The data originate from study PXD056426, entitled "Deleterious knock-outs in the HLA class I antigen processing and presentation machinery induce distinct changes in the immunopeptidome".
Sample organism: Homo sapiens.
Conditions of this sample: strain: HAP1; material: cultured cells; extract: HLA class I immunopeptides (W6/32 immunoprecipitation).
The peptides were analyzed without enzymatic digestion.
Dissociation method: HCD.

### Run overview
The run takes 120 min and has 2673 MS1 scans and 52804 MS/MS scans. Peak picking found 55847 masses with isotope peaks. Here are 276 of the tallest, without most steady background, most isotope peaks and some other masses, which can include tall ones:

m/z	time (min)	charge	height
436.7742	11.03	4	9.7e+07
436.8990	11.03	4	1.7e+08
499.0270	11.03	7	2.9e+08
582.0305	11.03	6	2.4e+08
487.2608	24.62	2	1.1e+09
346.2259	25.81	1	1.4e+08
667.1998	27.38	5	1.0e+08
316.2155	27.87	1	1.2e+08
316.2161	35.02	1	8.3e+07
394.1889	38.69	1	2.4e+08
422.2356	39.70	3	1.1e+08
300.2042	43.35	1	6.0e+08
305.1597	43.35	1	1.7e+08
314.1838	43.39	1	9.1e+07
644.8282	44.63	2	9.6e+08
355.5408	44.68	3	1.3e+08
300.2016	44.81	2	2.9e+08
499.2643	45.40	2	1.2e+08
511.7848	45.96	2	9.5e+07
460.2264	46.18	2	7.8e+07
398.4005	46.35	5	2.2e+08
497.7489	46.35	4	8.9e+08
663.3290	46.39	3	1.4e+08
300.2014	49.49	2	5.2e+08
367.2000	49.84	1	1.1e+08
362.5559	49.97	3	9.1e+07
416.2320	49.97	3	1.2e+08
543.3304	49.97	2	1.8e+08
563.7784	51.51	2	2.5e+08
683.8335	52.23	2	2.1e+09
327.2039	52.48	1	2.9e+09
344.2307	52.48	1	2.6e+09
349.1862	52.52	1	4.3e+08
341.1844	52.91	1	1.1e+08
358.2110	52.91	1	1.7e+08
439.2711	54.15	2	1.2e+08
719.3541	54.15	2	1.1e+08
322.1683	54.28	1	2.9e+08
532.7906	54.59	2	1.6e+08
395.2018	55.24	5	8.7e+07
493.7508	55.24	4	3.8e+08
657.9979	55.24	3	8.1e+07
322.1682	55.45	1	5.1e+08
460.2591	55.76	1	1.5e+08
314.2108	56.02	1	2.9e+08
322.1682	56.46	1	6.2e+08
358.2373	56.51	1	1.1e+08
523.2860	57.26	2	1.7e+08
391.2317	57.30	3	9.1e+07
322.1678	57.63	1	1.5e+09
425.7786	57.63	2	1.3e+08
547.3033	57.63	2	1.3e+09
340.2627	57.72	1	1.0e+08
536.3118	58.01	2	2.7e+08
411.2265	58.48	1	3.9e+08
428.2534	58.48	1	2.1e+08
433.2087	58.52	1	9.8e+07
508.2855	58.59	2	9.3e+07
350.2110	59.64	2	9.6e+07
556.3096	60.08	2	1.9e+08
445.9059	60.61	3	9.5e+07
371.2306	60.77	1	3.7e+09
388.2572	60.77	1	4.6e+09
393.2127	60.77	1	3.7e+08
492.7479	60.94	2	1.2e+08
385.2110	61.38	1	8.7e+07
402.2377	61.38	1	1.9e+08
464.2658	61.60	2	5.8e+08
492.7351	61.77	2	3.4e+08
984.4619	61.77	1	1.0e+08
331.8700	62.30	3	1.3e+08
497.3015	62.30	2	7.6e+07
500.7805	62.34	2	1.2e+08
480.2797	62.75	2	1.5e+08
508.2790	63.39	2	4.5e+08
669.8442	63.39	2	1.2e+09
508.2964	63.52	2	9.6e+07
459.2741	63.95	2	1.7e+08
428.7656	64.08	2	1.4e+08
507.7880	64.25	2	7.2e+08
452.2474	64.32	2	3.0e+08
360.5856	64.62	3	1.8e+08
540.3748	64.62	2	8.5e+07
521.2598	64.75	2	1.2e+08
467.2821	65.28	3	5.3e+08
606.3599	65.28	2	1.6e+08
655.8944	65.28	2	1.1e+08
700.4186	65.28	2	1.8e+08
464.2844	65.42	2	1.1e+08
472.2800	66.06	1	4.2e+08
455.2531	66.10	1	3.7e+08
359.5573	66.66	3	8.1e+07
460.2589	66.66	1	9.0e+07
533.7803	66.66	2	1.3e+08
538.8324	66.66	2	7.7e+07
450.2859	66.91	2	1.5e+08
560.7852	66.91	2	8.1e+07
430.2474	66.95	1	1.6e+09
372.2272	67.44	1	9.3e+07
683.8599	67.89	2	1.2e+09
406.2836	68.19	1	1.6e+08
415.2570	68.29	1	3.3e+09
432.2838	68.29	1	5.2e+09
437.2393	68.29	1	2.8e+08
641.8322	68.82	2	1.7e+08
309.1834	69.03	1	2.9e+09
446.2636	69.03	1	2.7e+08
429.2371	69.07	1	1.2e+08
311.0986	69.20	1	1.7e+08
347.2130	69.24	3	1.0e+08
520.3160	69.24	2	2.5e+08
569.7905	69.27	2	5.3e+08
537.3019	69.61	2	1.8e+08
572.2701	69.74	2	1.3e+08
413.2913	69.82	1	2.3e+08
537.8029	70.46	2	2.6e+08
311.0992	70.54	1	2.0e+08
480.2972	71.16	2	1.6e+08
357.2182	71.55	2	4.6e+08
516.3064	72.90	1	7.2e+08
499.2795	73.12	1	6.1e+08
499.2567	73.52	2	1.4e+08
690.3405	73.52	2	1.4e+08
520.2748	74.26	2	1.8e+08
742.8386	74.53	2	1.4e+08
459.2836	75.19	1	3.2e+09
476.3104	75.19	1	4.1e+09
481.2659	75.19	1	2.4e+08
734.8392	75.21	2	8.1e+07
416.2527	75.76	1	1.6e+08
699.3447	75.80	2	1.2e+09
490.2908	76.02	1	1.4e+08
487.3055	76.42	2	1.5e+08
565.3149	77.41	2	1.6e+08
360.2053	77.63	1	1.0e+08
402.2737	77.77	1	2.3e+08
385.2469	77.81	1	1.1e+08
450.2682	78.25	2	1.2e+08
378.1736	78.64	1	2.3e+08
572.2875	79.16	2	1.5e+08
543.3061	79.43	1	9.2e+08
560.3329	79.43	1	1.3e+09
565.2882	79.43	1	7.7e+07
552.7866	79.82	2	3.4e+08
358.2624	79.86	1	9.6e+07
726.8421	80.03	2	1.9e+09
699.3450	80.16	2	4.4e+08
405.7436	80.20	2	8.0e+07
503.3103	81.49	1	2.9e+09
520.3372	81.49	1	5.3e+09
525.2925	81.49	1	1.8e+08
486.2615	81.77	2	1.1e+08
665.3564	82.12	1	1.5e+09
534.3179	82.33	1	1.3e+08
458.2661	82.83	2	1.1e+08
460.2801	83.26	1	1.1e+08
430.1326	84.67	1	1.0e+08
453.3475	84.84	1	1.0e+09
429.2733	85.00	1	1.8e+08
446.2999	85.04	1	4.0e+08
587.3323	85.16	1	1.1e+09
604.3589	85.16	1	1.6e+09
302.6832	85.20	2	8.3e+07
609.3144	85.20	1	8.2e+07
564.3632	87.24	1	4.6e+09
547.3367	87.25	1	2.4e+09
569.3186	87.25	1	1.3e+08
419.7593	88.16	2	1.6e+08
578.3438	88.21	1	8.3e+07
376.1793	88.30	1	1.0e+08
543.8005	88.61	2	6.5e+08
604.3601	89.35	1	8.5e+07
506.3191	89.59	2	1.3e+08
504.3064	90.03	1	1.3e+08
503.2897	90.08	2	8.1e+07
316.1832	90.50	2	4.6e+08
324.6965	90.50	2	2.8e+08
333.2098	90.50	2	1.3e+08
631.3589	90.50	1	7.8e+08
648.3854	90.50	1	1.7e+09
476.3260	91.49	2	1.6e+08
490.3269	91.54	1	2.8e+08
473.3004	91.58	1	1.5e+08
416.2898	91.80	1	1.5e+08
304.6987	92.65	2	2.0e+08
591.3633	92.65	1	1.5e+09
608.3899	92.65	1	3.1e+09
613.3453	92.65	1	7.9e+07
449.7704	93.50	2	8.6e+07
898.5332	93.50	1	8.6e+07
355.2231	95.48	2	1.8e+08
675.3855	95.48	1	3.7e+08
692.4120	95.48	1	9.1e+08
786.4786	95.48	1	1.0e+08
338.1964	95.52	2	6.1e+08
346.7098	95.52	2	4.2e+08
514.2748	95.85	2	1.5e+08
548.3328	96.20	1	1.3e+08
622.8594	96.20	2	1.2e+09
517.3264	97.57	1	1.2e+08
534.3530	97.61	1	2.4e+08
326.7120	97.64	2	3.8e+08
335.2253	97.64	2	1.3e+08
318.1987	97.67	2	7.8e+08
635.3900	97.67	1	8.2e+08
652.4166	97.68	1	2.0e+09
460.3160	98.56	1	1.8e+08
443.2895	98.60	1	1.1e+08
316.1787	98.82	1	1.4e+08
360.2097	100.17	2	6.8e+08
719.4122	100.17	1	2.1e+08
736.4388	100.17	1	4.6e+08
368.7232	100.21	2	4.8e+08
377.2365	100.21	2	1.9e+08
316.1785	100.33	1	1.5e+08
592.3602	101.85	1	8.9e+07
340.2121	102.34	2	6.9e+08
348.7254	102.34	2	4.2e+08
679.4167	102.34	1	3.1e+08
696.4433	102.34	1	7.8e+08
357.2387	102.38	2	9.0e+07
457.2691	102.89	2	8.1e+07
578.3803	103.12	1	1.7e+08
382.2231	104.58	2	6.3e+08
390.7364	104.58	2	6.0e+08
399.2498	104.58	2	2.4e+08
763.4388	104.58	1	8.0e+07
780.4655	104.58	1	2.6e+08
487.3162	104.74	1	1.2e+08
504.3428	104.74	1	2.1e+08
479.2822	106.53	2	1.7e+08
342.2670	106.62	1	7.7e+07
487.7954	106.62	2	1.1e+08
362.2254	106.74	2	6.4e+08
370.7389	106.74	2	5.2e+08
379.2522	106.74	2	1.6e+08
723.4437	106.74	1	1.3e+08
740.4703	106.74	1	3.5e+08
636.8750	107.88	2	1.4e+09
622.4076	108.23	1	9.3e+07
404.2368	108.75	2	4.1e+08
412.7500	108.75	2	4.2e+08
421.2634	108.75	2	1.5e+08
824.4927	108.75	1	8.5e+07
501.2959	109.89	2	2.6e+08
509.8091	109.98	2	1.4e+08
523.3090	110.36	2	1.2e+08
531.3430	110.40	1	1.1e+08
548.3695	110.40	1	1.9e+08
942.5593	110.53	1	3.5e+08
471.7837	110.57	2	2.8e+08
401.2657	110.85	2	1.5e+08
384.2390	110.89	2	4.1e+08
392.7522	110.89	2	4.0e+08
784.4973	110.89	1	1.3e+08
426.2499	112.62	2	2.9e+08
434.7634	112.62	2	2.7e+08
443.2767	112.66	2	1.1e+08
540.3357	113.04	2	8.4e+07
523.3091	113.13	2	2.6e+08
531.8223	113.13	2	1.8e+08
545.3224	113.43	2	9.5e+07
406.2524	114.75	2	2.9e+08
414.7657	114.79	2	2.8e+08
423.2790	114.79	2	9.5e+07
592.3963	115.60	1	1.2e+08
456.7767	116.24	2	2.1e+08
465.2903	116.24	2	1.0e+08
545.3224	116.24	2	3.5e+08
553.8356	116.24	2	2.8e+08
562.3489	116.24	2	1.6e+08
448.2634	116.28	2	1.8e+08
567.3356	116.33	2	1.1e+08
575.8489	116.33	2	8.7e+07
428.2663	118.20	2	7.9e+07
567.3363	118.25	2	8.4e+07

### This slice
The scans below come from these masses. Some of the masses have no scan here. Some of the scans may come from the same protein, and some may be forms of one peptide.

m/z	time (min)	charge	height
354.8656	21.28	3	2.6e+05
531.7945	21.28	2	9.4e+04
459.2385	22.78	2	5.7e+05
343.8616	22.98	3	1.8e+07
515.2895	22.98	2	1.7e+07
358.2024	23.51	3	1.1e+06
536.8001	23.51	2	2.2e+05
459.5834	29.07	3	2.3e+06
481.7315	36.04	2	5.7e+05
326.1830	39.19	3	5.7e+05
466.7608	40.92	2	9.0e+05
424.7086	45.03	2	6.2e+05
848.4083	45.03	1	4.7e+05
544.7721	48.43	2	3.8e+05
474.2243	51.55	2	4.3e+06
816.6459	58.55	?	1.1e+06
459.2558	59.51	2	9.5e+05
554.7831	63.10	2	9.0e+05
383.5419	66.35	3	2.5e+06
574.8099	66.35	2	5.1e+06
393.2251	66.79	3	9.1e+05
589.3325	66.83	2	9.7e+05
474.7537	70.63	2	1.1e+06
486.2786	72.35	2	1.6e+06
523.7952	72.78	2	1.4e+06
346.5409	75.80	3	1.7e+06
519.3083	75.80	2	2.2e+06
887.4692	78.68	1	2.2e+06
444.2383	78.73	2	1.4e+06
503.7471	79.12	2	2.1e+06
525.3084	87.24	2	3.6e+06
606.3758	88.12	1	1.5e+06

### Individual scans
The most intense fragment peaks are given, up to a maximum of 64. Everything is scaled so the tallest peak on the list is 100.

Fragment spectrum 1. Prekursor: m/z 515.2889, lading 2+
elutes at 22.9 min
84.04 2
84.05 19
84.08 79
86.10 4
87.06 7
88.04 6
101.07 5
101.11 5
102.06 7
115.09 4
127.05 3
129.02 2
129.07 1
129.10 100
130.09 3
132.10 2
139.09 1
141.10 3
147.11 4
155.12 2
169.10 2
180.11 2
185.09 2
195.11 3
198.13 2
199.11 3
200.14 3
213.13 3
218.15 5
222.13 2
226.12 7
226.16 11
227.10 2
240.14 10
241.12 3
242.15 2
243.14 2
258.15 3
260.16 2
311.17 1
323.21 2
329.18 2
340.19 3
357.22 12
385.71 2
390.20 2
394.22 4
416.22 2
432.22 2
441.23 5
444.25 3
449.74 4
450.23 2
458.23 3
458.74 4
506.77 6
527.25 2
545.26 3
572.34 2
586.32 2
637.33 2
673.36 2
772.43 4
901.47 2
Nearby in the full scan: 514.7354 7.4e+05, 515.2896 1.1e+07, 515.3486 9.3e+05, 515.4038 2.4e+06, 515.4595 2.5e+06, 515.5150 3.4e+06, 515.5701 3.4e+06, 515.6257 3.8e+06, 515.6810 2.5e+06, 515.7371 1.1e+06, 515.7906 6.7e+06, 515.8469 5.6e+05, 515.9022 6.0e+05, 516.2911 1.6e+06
Likeliest peptide: KEAEKSPQL 0.99
Protein: WD repeat-containing protein WRAP73 (WRAP73, Q9P2S5)
Peak labels: 84.08: immonium K-NH3, 84.05: immonium E-H2O, 357.22: y3, 240.14: b2-H2O, 102.06: immonium E, 506.77: precursor-NH3^2, 101.11: a1, 101.07: immonium Q, 441.23: b8-NH3^2, 86.10: immonium L/I, 449.74: b8^2, 772.43: y7, 444.25: y4, 258.15: b2, 458.23: b4, 340.19: y3-NH3, 241.12: b2-NH3, 450.23: b8^2 M+1, 329.18: b3, 901.47: y8, 416.22: internal AEKS, 243.14: y2-NH3, 132.10: y1, 242.15: y2-H2O, 586.32: b5, 260.16: y2, 385.71: b7^2, 673.36: b6, 572.34: y5, 311.17: b3-H2O

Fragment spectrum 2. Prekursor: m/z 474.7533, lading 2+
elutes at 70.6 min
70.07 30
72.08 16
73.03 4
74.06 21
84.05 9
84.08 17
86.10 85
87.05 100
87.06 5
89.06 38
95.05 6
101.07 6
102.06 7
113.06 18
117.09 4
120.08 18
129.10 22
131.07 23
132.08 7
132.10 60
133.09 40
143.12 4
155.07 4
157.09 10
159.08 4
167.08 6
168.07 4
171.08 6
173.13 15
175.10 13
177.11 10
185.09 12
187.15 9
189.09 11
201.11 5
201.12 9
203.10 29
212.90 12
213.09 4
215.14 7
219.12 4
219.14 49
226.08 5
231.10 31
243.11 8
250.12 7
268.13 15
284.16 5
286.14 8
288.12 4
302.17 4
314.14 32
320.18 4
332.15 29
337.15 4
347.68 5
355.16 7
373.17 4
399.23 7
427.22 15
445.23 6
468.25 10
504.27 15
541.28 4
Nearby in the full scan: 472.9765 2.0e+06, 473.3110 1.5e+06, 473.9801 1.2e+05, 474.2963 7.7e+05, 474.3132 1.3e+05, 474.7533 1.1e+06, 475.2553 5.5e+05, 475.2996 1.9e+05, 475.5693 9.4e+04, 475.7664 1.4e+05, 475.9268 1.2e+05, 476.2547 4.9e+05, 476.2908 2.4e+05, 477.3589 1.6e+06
Likeliest peptide: TETIPSTSL 0.85; or TETIGDLSI 0.15
The evidence is split between these peptides.
Protein: Neuronal acetylcholine receptor subunit alpha-6 (CHRNA6, Q15825) (or a close relative)
Peak labels, assuming the first: 86.10: immonium L/I, 132.10: y1, 219.14: y2, 314.14: b3-H2O, 231.10: b2, 70.07: immonium P, 203.10: a2, 332.15: b3, 74.06: a1, 268.13: internal PST-H2O, 504.27: y5, 427.22: b4-H2O, 185.09: internal PS, 189.09: internal ST, 201.12: y2-H2O, 84.05: immonium E-H2O, 187.15: internal TI-CO, 286.14: internal PST, 102.06: immonium E, 215.14: internal TI, 399.23: internal TIPS, 171.08: internal ST-H2O, 167.08: internal PS-H2O, 445.23: b4, 302.17: y3-H2O, 213.09: b2-H2O, 373.17: internal PSTS, 320.18: y3

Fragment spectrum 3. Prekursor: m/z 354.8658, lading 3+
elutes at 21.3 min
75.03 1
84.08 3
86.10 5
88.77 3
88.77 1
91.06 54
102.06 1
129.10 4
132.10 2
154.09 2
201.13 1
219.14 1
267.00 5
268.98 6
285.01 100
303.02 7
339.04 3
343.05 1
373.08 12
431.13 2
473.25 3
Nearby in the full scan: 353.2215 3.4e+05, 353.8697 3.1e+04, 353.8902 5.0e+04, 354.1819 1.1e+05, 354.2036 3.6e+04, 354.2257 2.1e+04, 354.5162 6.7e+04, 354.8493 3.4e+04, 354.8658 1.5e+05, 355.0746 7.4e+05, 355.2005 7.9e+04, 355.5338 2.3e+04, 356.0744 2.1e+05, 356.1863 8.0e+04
Likeliest peptide: VEEKTKESL 0.85
Protein: Prolyl 3-hydroxylase 1 (P3H1, Q32P28)
Peak labels: 86.10: immonium L/I, 84.08: immonium K-NH3, 473.25: y8-H2O^2, 132.10: y1, 102.06: immonium E, 219.14: y2, 201.13: a2

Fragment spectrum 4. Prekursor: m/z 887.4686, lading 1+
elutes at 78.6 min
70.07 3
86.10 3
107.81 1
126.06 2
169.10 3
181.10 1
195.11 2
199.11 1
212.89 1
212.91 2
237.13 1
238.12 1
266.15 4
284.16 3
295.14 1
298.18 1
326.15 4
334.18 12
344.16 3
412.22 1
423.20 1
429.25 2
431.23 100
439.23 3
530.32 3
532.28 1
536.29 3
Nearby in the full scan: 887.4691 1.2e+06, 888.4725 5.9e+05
Likeliest peptide: GAIGGTPPAF 0.90
Protein: Non-POU domain-containing octamer-binding protein (NONO, Q15233)
Peak labels: 431.23: y4, 334.18: y3, 266.15: internal PPA, 70.07: immonium P, 169.10: internal PA, 86.10: immonium L/I, 536.29: b7-H2O, 439.23: b6-H2O, 195.11: internal PP, 532.28: y5, 199.11: internal TP, 237.13: y2, 181.10: internal TP-H2O

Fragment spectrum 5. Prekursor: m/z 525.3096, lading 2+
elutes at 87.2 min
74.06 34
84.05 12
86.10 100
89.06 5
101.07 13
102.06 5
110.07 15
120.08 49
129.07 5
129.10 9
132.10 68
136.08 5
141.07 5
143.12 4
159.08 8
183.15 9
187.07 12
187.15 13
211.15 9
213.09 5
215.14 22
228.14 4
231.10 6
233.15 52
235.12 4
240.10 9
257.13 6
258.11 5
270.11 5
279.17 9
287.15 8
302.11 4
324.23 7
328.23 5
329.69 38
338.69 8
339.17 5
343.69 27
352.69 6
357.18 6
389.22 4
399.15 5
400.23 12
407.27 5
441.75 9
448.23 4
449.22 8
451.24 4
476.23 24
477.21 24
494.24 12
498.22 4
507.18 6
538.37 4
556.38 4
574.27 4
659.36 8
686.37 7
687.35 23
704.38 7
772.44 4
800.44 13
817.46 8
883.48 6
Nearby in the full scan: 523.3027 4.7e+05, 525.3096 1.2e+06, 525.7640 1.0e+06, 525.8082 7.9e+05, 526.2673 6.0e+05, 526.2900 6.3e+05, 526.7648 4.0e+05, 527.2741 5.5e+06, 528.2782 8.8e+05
Likeliest peptide: QEVHPLLTL 0.99
Protein: MAU2 chromatid cohesion factor homolog (MAU2, Q9Y6X3)
Peak labels: 86.10: immonium L/I, 132.10: y1, 233.15: y2, 74.06: immonium T, 343.69: b6-H2O^2, 477.21: b4-NH3, 476.23: b4-H2O, 687.35: b6-NH3, 215.14: y2-H2O, 110.07: immonium H, 800.44: b7-NH3, 101.07: a1, 84.05: immonium E-H2O, 400.23: b7-H2O^2, 494.24: b4, 240.10: b2-H2O, 211.15: internal PL, 183.15: internal PL-CO, 817.46: b7, 287.15: b5-H2O^2, 704.38: b6, 324.23: internal PLL, 686.37: b6-H2O, 352.69: b6^2, 357.18: b3, 328.23: y3-H2O, 258.11: b2, 339.17: b3-H2O, 102.06: immonium E, 538.37: y5-H2O, 451.24: b8-NH3^2, 235.12: internal HP, 556.38: y5, 574.27: b5-NH3

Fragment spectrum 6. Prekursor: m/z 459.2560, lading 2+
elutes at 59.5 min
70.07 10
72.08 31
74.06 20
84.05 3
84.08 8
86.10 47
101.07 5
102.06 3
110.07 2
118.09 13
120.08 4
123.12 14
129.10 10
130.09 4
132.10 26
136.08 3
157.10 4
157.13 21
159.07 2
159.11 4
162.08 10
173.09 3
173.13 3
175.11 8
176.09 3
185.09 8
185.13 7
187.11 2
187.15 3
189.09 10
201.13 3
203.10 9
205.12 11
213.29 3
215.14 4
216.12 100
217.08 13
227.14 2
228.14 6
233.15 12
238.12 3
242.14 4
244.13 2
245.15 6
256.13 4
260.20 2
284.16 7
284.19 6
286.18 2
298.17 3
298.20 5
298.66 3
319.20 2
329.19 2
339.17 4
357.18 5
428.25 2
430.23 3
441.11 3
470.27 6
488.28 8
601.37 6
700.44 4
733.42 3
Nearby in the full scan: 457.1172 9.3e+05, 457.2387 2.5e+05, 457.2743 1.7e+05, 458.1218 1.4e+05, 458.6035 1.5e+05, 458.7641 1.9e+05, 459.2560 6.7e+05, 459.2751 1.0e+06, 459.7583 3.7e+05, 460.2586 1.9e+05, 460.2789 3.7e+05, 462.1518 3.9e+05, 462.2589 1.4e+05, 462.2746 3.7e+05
Likeliest peptide: TTNISAPTL 0.50; or TISAGPASTL 0.40; or SPALTGTGTI 0.05
The evidence is split between these peptides.
Peak labels, assuming the first: 86.10: immonium L/I, 132.10: y1, 74.06: a1, 233.15: y2, 70.07: immonium P, 203.10: b2, 185.09: b2-H2O, 175.11: a2, 470.27: y5-H2O, 357.18: internal SAPT, 215.14: y2-H2O, 256.13: internal SAP, 430.23: b4, 238.12: internal SAP-H2O, 329.19: internal TNI

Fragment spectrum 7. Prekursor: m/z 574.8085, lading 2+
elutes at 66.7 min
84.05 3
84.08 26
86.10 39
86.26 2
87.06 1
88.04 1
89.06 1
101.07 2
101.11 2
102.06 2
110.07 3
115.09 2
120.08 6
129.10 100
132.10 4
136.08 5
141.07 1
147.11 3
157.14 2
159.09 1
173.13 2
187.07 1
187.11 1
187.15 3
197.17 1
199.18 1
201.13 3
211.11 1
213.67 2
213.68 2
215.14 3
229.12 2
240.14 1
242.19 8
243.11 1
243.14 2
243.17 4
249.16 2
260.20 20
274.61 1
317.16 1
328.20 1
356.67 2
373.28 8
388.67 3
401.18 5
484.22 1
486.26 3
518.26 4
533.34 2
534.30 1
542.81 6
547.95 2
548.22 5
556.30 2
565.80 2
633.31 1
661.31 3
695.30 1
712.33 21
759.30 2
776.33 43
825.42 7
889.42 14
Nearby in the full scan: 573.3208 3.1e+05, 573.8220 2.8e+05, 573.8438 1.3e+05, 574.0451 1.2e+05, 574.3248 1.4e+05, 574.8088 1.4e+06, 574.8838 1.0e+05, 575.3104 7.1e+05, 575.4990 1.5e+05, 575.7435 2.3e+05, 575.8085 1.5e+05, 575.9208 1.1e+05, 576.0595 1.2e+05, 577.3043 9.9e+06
Likeliest peptide: REDM[Oxidation]IDIKL 0.99
Protein: Ras-related protein Rab-6A (RAB6A, P20340)
Peak labels: 776.33: b6, 86.10: immonium L/I, 84.08: immonium K-NH3, 712.33: b6-CH4SO, 260.20: y2, 889.42: b7, 242.19: y2-H2O, 373.28: y3, 825.42: b7-CH4SO, 542.81: precursor-CH4SO^2, 401.18: b3, 548.22: b4, 132.10: y1, 243.17: y2-NH3, 661.31: b5, 84.05: immonium E-H2O, 388.67: b6^2, 102.06: immonium E, 101.11: immonium K, 565.80: precursor-H2O^2, 759.30: b6-NH3, 88.04: immonium D, 274.61: b4^2, 633.31: a5, 484.22: b4-CH4SO

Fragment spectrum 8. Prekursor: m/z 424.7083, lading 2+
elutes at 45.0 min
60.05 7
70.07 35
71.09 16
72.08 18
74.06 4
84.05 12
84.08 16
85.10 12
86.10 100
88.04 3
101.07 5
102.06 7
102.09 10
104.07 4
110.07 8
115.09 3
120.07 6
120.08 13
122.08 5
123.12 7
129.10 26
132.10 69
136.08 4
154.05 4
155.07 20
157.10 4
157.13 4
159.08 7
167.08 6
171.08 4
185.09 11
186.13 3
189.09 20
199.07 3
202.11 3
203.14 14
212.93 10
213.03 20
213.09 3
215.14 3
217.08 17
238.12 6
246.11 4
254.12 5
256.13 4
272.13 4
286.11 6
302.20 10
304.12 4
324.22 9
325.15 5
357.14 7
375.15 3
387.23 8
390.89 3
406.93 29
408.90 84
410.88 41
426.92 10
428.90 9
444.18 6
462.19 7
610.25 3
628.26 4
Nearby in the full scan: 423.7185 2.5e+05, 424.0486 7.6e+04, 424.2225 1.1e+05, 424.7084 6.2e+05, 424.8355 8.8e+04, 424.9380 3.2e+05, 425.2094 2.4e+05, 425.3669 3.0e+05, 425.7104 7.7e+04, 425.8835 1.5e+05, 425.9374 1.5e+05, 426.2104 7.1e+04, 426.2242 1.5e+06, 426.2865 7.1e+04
Likeliest peptide: SESASPSAL 0.99
Protein: RAF proto-oncogene serine/threonine-protein kinase (RAF1, P04049)
Peak labels: 86.10: immonium L/I, 132.10: y1, 70.07: immonium P, 189.09: a2, 217.08: b2, 203.14: y2, 84.05: immonium E-H2O, 387.23: y4, 357.14: b4-H2O, 60.05: a1, 102.06: immonium E, 462.19: b5, 444.18: b5-H2O, 286.11: b3-H2O, 238.12: internal ASP-H2O, 254.12: internal SPS-H2O, 628.26: b7-H2O, 256.13: internal ASP, 246.11: internal SAS, 304.12: b3, 272.13: internal SPS, 375.15: b4, 199.07: b2-H2O

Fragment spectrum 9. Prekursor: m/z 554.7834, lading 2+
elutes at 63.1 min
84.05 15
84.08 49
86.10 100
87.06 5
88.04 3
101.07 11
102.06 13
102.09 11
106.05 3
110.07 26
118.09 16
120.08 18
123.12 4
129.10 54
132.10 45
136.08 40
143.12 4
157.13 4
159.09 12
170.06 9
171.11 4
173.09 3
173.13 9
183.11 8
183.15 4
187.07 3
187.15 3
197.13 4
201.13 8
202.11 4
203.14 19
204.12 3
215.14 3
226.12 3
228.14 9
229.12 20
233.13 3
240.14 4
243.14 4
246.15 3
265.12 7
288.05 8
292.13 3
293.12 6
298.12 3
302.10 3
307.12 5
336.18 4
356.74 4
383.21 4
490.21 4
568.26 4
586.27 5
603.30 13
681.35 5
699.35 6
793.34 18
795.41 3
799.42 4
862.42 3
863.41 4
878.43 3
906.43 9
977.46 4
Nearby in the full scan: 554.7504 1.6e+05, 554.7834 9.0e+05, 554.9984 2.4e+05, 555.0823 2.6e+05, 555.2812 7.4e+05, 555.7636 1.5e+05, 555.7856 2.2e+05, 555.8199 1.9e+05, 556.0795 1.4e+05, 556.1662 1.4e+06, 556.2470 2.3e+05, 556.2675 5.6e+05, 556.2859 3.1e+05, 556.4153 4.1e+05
Likeliest peptide: KEYQEDLAL 0.50
Protein: RanBP-type and C3HC4-type zinc finger-containing protein 1 (RBCK1, Q9BYM8), if the peptide is right
Peak labels: 86.10: immonium L/I, 84.08: immonium K-NH3, 132.10: y1, 136.08: immonium Y, 203.14: y2, 793.34: b6, 84.05: immonium E-H2O, 102.06: immonium E, 101.07: immonium Q, 906.43: b7, 240.14: b2-H2O, 977.46: b8, 88.04: immonium D, 878.43: a7

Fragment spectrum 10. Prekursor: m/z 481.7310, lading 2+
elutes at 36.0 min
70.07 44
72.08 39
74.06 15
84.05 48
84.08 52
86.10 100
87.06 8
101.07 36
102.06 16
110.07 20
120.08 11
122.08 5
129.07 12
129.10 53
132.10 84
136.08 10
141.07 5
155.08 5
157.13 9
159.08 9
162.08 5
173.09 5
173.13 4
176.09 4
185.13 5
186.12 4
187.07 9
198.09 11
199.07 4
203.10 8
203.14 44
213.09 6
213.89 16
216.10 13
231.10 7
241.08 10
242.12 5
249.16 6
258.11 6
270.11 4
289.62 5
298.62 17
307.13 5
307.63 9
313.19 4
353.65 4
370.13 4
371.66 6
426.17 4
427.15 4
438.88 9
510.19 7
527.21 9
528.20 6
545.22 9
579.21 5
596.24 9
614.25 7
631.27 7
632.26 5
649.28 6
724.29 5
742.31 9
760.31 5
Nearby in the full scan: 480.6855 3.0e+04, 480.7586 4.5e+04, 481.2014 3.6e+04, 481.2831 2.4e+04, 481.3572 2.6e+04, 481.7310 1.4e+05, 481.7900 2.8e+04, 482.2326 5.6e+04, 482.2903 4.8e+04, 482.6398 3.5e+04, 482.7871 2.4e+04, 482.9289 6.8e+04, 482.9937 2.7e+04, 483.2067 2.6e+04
Likeliest peptide: QEEGTSQAL 0.99
Protein: Centrosomal protein of 85 kDa (CEP85, Q6P2H3)
Peak labels: 86.10: immonium L/I, 132.10: y1, 84.05: immonium E-H2O, 203.14: y2, 101.07: a1, 102.06: immonium E, 74.06: immonium T, 241.08: b2-NH3, 527.21: b5-H2O, 545.22: b5, 742.31: b7-H2O, 614.25: b6-H2O, 528.20: b5-NH3, 258.11: b2, 632.26: b6, 185.13: y2-H2O, 760.31: b7, 426.17: b4-H2O, 427.15: b4-NH3, 370.13: b3-NH3, 313.19: y3-H2O

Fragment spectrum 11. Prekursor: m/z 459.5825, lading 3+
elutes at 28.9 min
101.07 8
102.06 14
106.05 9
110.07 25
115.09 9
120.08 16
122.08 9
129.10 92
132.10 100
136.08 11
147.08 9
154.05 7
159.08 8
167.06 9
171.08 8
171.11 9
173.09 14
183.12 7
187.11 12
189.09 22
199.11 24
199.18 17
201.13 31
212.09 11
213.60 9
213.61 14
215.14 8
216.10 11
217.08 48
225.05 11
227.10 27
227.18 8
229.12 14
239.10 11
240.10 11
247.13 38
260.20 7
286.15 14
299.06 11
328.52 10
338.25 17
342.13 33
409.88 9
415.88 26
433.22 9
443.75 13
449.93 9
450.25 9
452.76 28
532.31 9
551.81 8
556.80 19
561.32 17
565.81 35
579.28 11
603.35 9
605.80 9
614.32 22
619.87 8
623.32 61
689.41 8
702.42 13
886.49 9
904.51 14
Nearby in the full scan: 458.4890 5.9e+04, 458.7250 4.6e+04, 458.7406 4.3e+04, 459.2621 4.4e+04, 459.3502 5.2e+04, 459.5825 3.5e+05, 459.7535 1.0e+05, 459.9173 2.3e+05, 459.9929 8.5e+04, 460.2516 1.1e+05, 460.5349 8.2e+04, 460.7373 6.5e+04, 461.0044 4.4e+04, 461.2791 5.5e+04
Likeliest peptide: REFKKNTPEDL 0.99
Protein: Homeobox protein cut-like 1 (CUX1, P39880)
Peak labels: 132.10: y1, 623.32: b10^2, 247.13: y2, 565.81: b9^2, 342.13: internal PED, 452.76: b7^2, 614.32: b10-H2O^2, 556.80: b9-H2O^2, 561.32: b4, 120.08: immonium F, 904.51: b7, 102.06: immonium E, 229.12: y2-H2O, 286.15: b2, 443.75: b7-H2O^2, 433.22: b3, 886.49: b7-H2O, 689.41: b5

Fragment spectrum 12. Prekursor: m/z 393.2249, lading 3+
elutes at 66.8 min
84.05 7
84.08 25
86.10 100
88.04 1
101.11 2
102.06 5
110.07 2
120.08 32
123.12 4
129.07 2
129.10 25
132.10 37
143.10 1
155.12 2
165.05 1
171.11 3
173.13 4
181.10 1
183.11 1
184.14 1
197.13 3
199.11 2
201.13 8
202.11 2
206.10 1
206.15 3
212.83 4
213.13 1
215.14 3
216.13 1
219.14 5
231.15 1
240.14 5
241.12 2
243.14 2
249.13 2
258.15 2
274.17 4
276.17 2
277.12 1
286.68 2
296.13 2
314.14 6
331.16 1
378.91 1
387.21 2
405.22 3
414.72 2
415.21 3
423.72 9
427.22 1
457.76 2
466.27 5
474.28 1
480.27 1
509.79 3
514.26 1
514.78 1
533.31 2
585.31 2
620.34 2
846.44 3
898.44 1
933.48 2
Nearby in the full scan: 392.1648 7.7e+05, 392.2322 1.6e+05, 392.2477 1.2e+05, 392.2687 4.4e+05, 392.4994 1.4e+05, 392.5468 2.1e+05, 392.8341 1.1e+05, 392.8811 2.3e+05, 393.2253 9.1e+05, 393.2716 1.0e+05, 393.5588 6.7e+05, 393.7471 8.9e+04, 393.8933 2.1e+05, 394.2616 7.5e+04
Likeliest peptide: KEFKPTDISL 0.99
Protein: Dedicator of cytokinesis protein 1 (DOCK1, Q14185)
Peak labels: 86.10: immonium L/I, 132.10: y1, 120.08: immonium F, 84.08: immonium K-NH3, 423.72: b7^2, 201.13: y2-H2O, 84.05: immonium E-H2O, 314.14: internal PTD, 240.14: b2-H2O, 219.14: y2, 102.06: immonium E, 415.21: b7-NH3^2, 405.22: b3, 171.11: internal PT-CO, 846.44: b7, 249.13: internal EF-CO, 258.15: b2, 414.72: b7-H2O^2, 533.31: b4, 101.11: a1, 199.11: internal PT, 296.13: internal PTD-H2O, 276.17: internal FK, 241.12: b2-NH3, 474.28: internal FKPT, 427.22: internal PTDI, 480.27: b8^2, 181.10: internal PT-H2O, 88.04: immonium D, 277.12: internal EF, 514.78: b9-H2O^2, 514.26: internal PTDIS

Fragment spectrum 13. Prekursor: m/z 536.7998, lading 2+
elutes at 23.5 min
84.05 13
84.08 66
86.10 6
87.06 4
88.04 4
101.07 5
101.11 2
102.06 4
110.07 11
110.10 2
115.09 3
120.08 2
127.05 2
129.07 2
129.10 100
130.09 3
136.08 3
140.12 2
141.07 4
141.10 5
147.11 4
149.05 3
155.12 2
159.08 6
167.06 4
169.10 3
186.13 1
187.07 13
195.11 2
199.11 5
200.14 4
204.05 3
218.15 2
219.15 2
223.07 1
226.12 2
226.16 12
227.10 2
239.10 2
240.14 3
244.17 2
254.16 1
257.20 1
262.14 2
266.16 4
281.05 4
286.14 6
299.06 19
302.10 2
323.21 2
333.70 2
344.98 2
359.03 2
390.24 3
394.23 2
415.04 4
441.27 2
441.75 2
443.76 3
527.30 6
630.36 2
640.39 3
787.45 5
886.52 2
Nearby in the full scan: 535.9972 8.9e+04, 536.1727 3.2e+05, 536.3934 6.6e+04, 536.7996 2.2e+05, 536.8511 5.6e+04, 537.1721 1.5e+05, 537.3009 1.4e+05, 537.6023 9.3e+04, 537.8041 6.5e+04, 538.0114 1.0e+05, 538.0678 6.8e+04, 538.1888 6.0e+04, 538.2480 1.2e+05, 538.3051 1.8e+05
Likeliest peptide: GEVFIHKDK 0.99
Protein: Non-POU domain-containing octamer-binding protein (NONO, Q15233)
Peak labels: 129.10: y1-H2O, 84.08: immonium K-NH3, 84.05: immonium E-H2O, 187.07: b2, 110.07: immonium H, 86.10: immonium L/I, 527.30: y4, 159.08: a2, 286.14: b3, 787.45: y6, 102.06: immonium E, 147.11: y1, 88.04: immonium D, 640.39: y5, 443.76: y7^2, 390.24: y3, 130.09: y1-NH3, 262.14: y2, 120.08: immonium F, 101.11: immonium K, 886.52: y7, 394.23: y6^2

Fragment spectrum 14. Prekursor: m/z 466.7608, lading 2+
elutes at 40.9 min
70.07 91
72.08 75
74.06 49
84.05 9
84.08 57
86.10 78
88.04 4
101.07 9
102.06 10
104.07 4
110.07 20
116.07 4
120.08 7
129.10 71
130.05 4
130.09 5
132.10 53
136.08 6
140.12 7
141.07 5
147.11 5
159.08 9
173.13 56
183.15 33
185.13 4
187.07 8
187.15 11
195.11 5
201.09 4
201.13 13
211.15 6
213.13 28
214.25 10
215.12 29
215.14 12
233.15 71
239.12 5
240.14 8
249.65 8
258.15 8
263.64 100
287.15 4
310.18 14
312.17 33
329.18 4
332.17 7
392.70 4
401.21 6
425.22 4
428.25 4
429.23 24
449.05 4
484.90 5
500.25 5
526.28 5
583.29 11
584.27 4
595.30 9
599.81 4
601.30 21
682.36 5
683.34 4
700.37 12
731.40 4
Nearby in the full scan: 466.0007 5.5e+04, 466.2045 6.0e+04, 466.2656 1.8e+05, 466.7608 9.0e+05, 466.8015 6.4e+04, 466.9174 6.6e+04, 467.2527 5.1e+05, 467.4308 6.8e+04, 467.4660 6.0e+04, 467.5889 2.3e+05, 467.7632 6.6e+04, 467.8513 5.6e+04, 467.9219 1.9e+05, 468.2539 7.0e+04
Likeliest peptide: KEAGNTVTL 0.99
Protein: Membrane-associated guanylate kinase, WW and PDZ domain-containing protein 1 (MAGI1, Q96QZ7)
Peak labels: 86.10: immonium L/I, 72.08: immonium V, 233.15: y2, 84.08: immonium K-NH3, 132.10: y1, 74.06: immonium T, 601.30: b6, 700.37: b7, 215.14: y2-H2O, 583.29: b6-H2O, 102.06: immonium E, 84.05: immonium E-H2O, 258.15: b2, 240.14: b2-H2O, 401.21: b8^2, 682.36: b7-H2O, 500.25: b5, 329.18: b3, 584.27: b6-NH3, 683.34: b7-NH3, 392.70: b8-NH3^2

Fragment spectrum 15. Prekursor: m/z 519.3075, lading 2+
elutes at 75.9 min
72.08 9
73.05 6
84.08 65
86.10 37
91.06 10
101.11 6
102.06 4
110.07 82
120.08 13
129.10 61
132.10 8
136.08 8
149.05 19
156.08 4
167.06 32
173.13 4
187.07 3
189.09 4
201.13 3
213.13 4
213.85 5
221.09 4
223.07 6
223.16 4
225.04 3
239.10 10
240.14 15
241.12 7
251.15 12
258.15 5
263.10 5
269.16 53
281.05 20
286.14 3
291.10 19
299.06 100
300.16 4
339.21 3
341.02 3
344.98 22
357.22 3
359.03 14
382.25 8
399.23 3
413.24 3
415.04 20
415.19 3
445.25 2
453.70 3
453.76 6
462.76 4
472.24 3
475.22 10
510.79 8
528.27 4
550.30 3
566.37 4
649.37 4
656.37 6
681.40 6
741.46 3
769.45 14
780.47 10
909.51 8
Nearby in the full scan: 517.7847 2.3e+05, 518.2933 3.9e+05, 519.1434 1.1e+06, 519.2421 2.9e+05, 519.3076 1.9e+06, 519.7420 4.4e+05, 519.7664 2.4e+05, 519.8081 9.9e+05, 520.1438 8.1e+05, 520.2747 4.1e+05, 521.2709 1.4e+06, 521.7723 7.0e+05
Likeliest peptide: KEVDALLHL 0.99
Protein: Kinesin-like protein KIFC1 (KIFC1, Q9BW19)
Peak labels: 110.07: immonium H, 84.08: immonium K-NH3, 269.16: y2, 86.10: immonium L/I, 240.14: b2-H2O, 769.45: b7, 251.15: y2-H2O, 780.47: y7, 72.08: immonium V, 382.25: y3, 132.10: y1, 510.79: precursor-NH3^2, 909.51: y8, 241.12: b2-NH3, 656.37: b6, 453.76: b8^2, 681.40: y6, 101.11: a1, 258.15: b2, 102.06: immonium E, 566.37: y5, 300.16: internal DAL, 357.22: b3, 415.19: internal EVDA, 741.46: a7, 472.24: b4, 399.23: internal VDAL, 413.24: internal DALL, 286.14: internal VDA, 339.21: b3-H2O, 445.25: b8-NH3^2

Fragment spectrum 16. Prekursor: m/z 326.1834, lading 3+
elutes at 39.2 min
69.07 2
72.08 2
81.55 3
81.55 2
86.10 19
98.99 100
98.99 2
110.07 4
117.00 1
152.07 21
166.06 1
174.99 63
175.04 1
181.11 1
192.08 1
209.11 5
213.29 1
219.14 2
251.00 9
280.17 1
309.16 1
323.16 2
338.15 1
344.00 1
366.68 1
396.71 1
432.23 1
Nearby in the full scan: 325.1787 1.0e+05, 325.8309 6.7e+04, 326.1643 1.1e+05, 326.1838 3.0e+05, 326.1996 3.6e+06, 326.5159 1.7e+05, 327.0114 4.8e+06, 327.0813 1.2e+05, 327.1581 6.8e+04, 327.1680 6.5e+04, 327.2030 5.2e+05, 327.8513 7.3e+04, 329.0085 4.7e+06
Likeliest peptide: IAHELGHSL 0.90
Protein: Disintegrin and metalloproteinase domain-containing protein 15 (ADAM15, Q13444)
Peak labels: 86.10: immonium L/I, 110.07: immonium H, 219.14: y2, 432.23: y8^2, 396.71: y7^2

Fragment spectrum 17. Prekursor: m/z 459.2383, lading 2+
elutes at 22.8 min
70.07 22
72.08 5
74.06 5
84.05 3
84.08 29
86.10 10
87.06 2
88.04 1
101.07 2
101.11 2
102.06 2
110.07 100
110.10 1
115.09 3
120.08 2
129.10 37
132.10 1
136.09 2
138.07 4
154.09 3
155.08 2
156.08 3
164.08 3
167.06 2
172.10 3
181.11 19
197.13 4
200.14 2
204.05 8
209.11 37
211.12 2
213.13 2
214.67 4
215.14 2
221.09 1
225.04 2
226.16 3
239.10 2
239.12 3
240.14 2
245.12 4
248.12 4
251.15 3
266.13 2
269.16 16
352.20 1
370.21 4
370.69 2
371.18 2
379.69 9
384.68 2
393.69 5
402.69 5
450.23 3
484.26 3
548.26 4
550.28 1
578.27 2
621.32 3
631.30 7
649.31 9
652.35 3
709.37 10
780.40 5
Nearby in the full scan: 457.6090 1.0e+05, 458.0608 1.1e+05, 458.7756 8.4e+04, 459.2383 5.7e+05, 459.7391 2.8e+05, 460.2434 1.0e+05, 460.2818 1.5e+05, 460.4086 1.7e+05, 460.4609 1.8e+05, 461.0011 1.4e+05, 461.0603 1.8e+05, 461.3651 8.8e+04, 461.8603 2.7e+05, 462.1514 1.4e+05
Likeliest peptide: HAGPANTHL 0.99
Protein: Homer protein homolog 2 (HOMER2, Q9NSB8)
Peak labels: 110.07: immonium H, 209.11: b2, 70.07: immonium P, 181.11: a2, 269.16: y2, 86.10: immonium L/I, 709.37: y7, 649.31: b7, 631.30: b7-H2O, 74.06: immonium T, 393.69: b8^2, 780.40: y8, 248.12: b3-H2O, 370.21: y3, 548.26: b6, 239.12: internal TH, 450.23: precursor-H2O^2, 251.15: y2-H2O, 652.35: y6, 621.32: a7, 484.26: y4, 266.13: b3, 211.12: internal TH-CO, 384.68: b8-H2O^2, 87.06: immonium N, 155.08: internal GP, 352.20: y3-H2O, 132.10: y1

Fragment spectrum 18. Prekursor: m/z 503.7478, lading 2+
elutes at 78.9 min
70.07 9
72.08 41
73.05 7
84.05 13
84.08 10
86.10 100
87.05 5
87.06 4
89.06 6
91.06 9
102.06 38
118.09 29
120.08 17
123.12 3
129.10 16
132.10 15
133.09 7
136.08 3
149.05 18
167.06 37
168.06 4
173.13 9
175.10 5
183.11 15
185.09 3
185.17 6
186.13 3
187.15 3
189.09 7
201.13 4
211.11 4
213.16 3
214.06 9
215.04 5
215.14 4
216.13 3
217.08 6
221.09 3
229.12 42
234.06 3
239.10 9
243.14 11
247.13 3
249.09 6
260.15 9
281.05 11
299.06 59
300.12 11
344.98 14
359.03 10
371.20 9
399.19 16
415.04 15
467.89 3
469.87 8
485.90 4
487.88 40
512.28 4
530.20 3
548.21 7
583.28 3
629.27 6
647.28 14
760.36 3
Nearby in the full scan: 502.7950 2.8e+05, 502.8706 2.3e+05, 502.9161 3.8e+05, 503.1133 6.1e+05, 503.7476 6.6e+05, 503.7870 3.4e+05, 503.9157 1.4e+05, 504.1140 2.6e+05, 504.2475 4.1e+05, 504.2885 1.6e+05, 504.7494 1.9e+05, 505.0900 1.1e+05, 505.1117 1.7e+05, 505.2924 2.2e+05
Likeliest peptide: TM[Oxidation]PSDVLEV 0.99
Protein: Eukaryotic initiation factor 4A-I (EIF4A1, P60842)
Peak labels: 86.10: immonium L/I, 229.12: y2-H2O, 72.08: immonium V, 102.06: immonium E, 118.09: y1, 399.19: internal PSDV, 647.28: b6, 84.05: immonium E-H2O, 300.12: internal PSD, 70.07: immonium P, 548.21: b5, 629.27: b6-H2O, 249.09: b2, 512.28: internal PSDVL, 530.20: b5-H2O, 760.36: b7, 247.13: y2, 185.09: b2-CH4SO, 583.28: b6-CH4SO

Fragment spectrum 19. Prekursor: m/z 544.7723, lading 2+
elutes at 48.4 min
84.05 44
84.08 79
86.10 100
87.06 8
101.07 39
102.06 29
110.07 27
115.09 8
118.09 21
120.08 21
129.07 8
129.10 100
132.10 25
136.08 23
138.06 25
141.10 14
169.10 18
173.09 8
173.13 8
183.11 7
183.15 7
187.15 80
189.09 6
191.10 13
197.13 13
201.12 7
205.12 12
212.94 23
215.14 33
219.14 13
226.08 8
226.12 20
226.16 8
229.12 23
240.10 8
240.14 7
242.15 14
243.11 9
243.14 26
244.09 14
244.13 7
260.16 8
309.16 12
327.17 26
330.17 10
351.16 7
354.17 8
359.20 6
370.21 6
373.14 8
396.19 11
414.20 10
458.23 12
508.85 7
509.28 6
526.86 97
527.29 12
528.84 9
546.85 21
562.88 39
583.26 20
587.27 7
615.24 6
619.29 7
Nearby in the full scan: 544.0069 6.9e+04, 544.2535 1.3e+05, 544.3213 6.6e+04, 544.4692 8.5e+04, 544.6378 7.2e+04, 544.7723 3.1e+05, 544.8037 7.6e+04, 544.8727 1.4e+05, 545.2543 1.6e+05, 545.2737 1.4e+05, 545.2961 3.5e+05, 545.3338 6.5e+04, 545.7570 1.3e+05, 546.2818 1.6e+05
Likeliest peptide: TLDQENQQL 0.95
Protein: Kinesin-like protein KIFC1 (KIFC1, Q9BW19)
Peak labels: 86.10: immonium L/I, 187.15: a2, 84.05: immonium E-H2O, 101.07: immonium Q, 215.14: b2, 102.06: immonium E, 243.14: y2-NH3, 132.10: y1, 242.15: y2-H2O, 197.13: b2-H2O, 458.23: b4, 330.17: b3, 373.14: internal DQE, 87.06: immonium N, 260.16: y2, 587.27: b5, 370.21: y3-H2O

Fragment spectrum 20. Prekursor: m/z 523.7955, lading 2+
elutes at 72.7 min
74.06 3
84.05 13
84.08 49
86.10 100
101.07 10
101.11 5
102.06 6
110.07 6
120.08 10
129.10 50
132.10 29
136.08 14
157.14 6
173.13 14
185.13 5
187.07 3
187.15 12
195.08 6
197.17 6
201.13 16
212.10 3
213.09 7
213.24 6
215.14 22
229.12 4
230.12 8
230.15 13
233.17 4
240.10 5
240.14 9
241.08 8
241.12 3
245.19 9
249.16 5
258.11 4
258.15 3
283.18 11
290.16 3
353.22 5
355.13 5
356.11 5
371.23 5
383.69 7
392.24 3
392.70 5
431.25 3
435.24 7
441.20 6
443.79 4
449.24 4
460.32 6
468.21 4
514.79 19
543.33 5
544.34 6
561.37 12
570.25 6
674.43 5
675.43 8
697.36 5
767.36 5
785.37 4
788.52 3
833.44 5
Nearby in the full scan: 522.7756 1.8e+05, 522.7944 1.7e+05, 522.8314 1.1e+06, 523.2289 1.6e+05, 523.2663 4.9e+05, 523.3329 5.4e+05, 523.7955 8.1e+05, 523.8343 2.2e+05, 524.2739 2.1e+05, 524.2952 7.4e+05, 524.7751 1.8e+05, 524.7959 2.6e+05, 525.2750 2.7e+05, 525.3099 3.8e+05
Likeliest peptide: QEDITKSLL 0.99
Protein: Inositol monophosphatase 1 (IMPA1, P29218)
Peak labels: 86.10: immonium L/I, 84.08: immonium K-NH3, 132.10: y1, 215.14: internal IT, 514.79: precursor-H2O^2, 201.13: internal SL, 173.13: internal SL-CO, 84.05: immonium E-H2O, 230.15: internal TK, 561.37: y5, 187.15: internal IT-CO, 101.07: a1, 245.19: y2, 230.12: a2, 241.08: b2-NH3, 544.34: y5-NH3, 102.06: immonium E, 570.25: b5-NH3, 460.32: y4, 240.10: b2-H2O, 392.70: b7-H2O^2, 356.11: b3-NH3, 355.13: b3-H2O, 101.11: immonium K, 697.36: b6-H2O, 229.12: internal DI, 258.11: b2, 785.37: b7-NH3, 468.21: b4-H2O, 449.24: b8-H2O^2, 74.06: immonium T

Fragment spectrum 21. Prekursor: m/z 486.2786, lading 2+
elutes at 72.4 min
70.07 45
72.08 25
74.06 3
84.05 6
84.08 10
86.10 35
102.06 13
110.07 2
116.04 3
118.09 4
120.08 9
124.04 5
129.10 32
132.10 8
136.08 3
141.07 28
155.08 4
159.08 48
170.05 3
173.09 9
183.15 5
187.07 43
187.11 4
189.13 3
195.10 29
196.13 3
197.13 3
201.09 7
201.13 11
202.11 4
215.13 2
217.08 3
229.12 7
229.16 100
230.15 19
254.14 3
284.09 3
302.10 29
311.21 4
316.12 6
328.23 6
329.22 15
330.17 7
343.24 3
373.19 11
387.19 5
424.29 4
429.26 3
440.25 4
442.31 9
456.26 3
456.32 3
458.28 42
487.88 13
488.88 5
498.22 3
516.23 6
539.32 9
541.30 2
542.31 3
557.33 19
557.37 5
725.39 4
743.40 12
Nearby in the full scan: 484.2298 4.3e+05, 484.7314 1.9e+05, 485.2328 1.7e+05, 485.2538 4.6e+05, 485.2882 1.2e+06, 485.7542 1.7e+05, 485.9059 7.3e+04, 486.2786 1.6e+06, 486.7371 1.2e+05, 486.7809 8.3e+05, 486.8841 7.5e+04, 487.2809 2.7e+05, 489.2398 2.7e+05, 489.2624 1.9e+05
Likeliest peptide: GEDLTKVPL 0.99
Protein: Lariat debranching enzyme (DBR1, Q9UK59)
Peak labels: 229.16: y2, 159.08: a2, 70.07: immonium P, 187.07: b2, 86.10: immonium L/I, 302.10: b3, 72.08: immonium V, 230.15: internal TK, 329.22: internal TKV, 102.06: immonium E, 743.40: b7, 201.13: internal DL-CO, 84.08: immonium K-NH3, 442.31: internal LTKV, 132.10: y1, 229.12: internal DL, 330.17: internal DLT, 328.23: y3, 84.05: immonium E-H2O, 516.23: b5, 557.37: y5, 725.39: b7-H2O, 311.21: internal TKV-H2O, 74.06: immonium T, 343.24: internal LTK, 284.09: b3-H2O, 456.32: y4, 197.13: internal VP, 498.22: b5-H2O

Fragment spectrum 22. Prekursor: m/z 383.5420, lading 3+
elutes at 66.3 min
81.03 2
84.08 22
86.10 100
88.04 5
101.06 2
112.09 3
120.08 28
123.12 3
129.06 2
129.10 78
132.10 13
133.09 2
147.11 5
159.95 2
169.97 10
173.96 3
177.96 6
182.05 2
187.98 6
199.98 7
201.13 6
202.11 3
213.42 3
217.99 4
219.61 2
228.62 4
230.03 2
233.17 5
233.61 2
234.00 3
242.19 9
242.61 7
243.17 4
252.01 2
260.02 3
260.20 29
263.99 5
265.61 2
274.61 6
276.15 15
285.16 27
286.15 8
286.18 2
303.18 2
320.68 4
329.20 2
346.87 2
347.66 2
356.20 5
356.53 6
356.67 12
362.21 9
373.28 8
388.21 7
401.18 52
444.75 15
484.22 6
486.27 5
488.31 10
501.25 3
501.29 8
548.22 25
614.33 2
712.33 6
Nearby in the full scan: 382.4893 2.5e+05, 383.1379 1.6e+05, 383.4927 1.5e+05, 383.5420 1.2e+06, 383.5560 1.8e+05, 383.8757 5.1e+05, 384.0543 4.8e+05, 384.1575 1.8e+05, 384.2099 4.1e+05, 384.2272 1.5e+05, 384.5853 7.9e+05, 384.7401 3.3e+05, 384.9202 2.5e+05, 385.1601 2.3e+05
Same neutral mass as scan 7, at another charge and at about the same time. Recurring here: scan 7's b3, b4, b4^2, y1, y2 and y3.
Likeliest peptide: REDM[Oxidation]IDIKL 0.99
Protein: Ras-related protein Rab-6A (RAB6A, P20340)
Peak labels: 86.10: immonium L/I, 401.18: b3, 260.20: y2, 548.22: b4, 84.08: immonium K-NH3, 132.10: y1, 488.31: y4, 242.19: y2-H2O, 362.21: precursor-CH4SO^3, 373.28: y3, 286.15: b2, 712.33: b6-CH4SO, 484.22: b4-CH4SO, 274.61: b4^2, 88.04: immonium D, 243.17: y2-NH3, 112.09: immonium R-NH3, 265.61: b4-H2O^2

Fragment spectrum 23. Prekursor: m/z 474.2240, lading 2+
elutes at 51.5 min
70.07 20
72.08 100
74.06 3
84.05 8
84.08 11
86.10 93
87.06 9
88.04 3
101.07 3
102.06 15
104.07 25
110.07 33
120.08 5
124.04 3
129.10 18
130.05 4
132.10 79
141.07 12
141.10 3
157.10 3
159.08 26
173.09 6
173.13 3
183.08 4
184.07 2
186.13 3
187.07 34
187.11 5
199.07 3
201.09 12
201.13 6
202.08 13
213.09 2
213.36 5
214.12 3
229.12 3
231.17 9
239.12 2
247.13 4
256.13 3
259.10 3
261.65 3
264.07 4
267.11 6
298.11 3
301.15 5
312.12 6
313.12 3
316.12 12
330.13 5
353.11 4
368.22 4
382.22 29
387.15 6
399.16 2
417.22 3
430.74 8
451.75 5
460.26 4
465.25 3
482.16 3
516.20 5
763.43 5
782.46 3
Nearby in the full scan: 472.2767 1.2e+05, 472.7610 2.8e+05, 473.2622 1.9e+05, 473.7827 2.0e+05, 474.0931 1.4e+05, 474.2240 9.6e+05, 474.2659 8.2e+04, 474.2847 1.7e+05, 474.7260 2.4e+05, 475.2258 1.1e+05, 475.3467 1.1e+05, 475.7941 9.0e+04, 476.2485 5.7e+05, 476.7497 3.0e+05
Likeliest peptide: GEEAESNVL 0.99
Protein: Ran-binding protein 3 (RANBP3, Q9H6Z4)
Peak labels: 72.08: immonium V, 86.10: immonium L/I, 132.10: y1, 187.07: b2, 159.08: a2, 102.06: immonium E, 202.08: internal SN, 201.09: internal EA, 316.12: b3, 87.06: immonium N, 231.17: y2, 84.05: immonium E-H2O, 312.12: internal EEA-H2O, 387.15: b4, 173.09: internal EA-CO, 301.15: internal SNV, 516.20: b5, 330.13: internal EEA, 183.08: internal EA-H2O, 186.13: internal NV-CO, 214.12: internal NV, 259.10: internal EE, 298.11: b3-H2O, 184.07: internal SN-H2O

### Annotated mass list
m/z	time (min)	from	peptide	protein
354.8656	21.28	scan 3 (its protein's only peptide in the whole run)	VEEKTKESL	P3H1 (rests on one peptide)
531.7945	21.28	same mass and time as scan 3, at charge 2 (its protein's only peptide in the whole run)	VEEKTKESL	P3H1 (rests on one peptide)
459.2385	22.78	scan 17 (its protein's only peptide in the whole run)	HAGPANTHL	HOMER2 (rests on one peptide)
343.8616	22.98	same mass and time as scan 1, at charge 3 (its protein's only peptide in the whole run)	KEAEKSPQL	WRAP73 (rests on one peptide)
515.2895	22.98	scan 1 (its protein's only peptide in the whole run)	KEAEKSPQL	WRAP73 (rests on one peptide)
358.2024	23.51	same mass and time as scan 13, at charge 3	GEVFIHKDK	NONO
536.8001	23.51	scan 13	GEVFIHKDK	NONO
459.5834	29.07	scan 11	REFKKNTPEDL	CUX1
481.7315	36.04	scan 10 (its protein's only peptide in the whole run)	QEEGTSQAL	CEP85 (rests on one peptide)
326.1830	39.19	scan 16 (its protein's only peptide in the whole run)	IAHELGHSL	ADAM15 (rests on one peptide)
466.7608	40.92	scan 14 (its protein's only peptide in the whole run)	KEAGNTVTL	MAGI1 (rests on one peptide)
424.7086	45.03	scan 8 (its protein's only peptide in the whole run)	SESASPSAL	RAF1 (rests on one peptide)
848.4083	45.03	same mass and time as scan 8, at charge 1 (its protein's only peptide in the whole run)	SESASPSAL	RAF1 (rests on one peptide)
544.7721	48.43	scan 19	TLDQENQQL	KIFC1
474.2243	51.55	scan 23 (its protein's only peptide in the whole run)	GEEAESNVL	RANBP3 (rests on one peptide)
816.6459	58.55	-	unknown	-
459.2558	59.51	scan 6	TTNISAPTL (uncertain)	-
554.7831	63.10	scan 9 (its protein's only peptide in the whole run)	KEYQEDLAL (uncertain)	RBCK1, if the peptide is right (rests on one peptide)
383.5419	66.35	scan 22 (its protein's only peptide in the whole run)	REDM[Oxidation]IDIKL	RAB6A (rests on one peptide)
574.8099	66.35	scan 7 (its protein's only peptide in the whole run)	REDM[Oxidation]IDIKL	RAB6A (rests on one peptide)
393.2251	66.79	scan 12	KEFKPTDISL	DOCK1
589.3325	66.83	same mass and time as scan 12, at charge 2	KEFKPTDISL	DOCK1
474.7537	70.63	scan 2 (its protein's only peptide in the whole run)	TETIPSTSL	CHRNA6 (or a close relative) (rests on one peptide)
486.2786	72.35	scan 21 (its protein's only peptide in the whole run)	GEDLTKVPL	DBR1 (rests on one peptide)
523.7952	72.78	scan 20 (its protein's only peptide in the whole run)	QEDITKSLL	IMPA1 (rests on one peptide)
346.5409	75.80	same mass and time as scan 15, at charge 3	KEVDALLHL	KIFC1
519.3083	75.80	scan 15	KEVDALLHL	KIFC1
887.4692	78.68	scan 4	GAIGGTPPAF	NONO
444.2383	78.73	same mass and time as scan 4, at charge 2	GAIGGTPPAF	NONO
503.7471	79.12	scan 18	TM[Oxidation]PSDVLEV	EIF4A1
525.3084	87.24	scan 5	QEVHPLLTL	MAU2
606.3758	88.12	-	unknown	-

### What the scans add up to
- Scans 4 and 13: 2 peptides of Non-POU domain-containing octamer-binding protein (NONO, Q15233). These scans cover residues 101-109 and 445-454 of its 471 residues.
- Scans 15 and 19: 2 peptides of Kinesin-like protein KIFC1 (KIFC1, Q9BW19). These scans cover residues 159-167 and 511-519 of its 673 residues.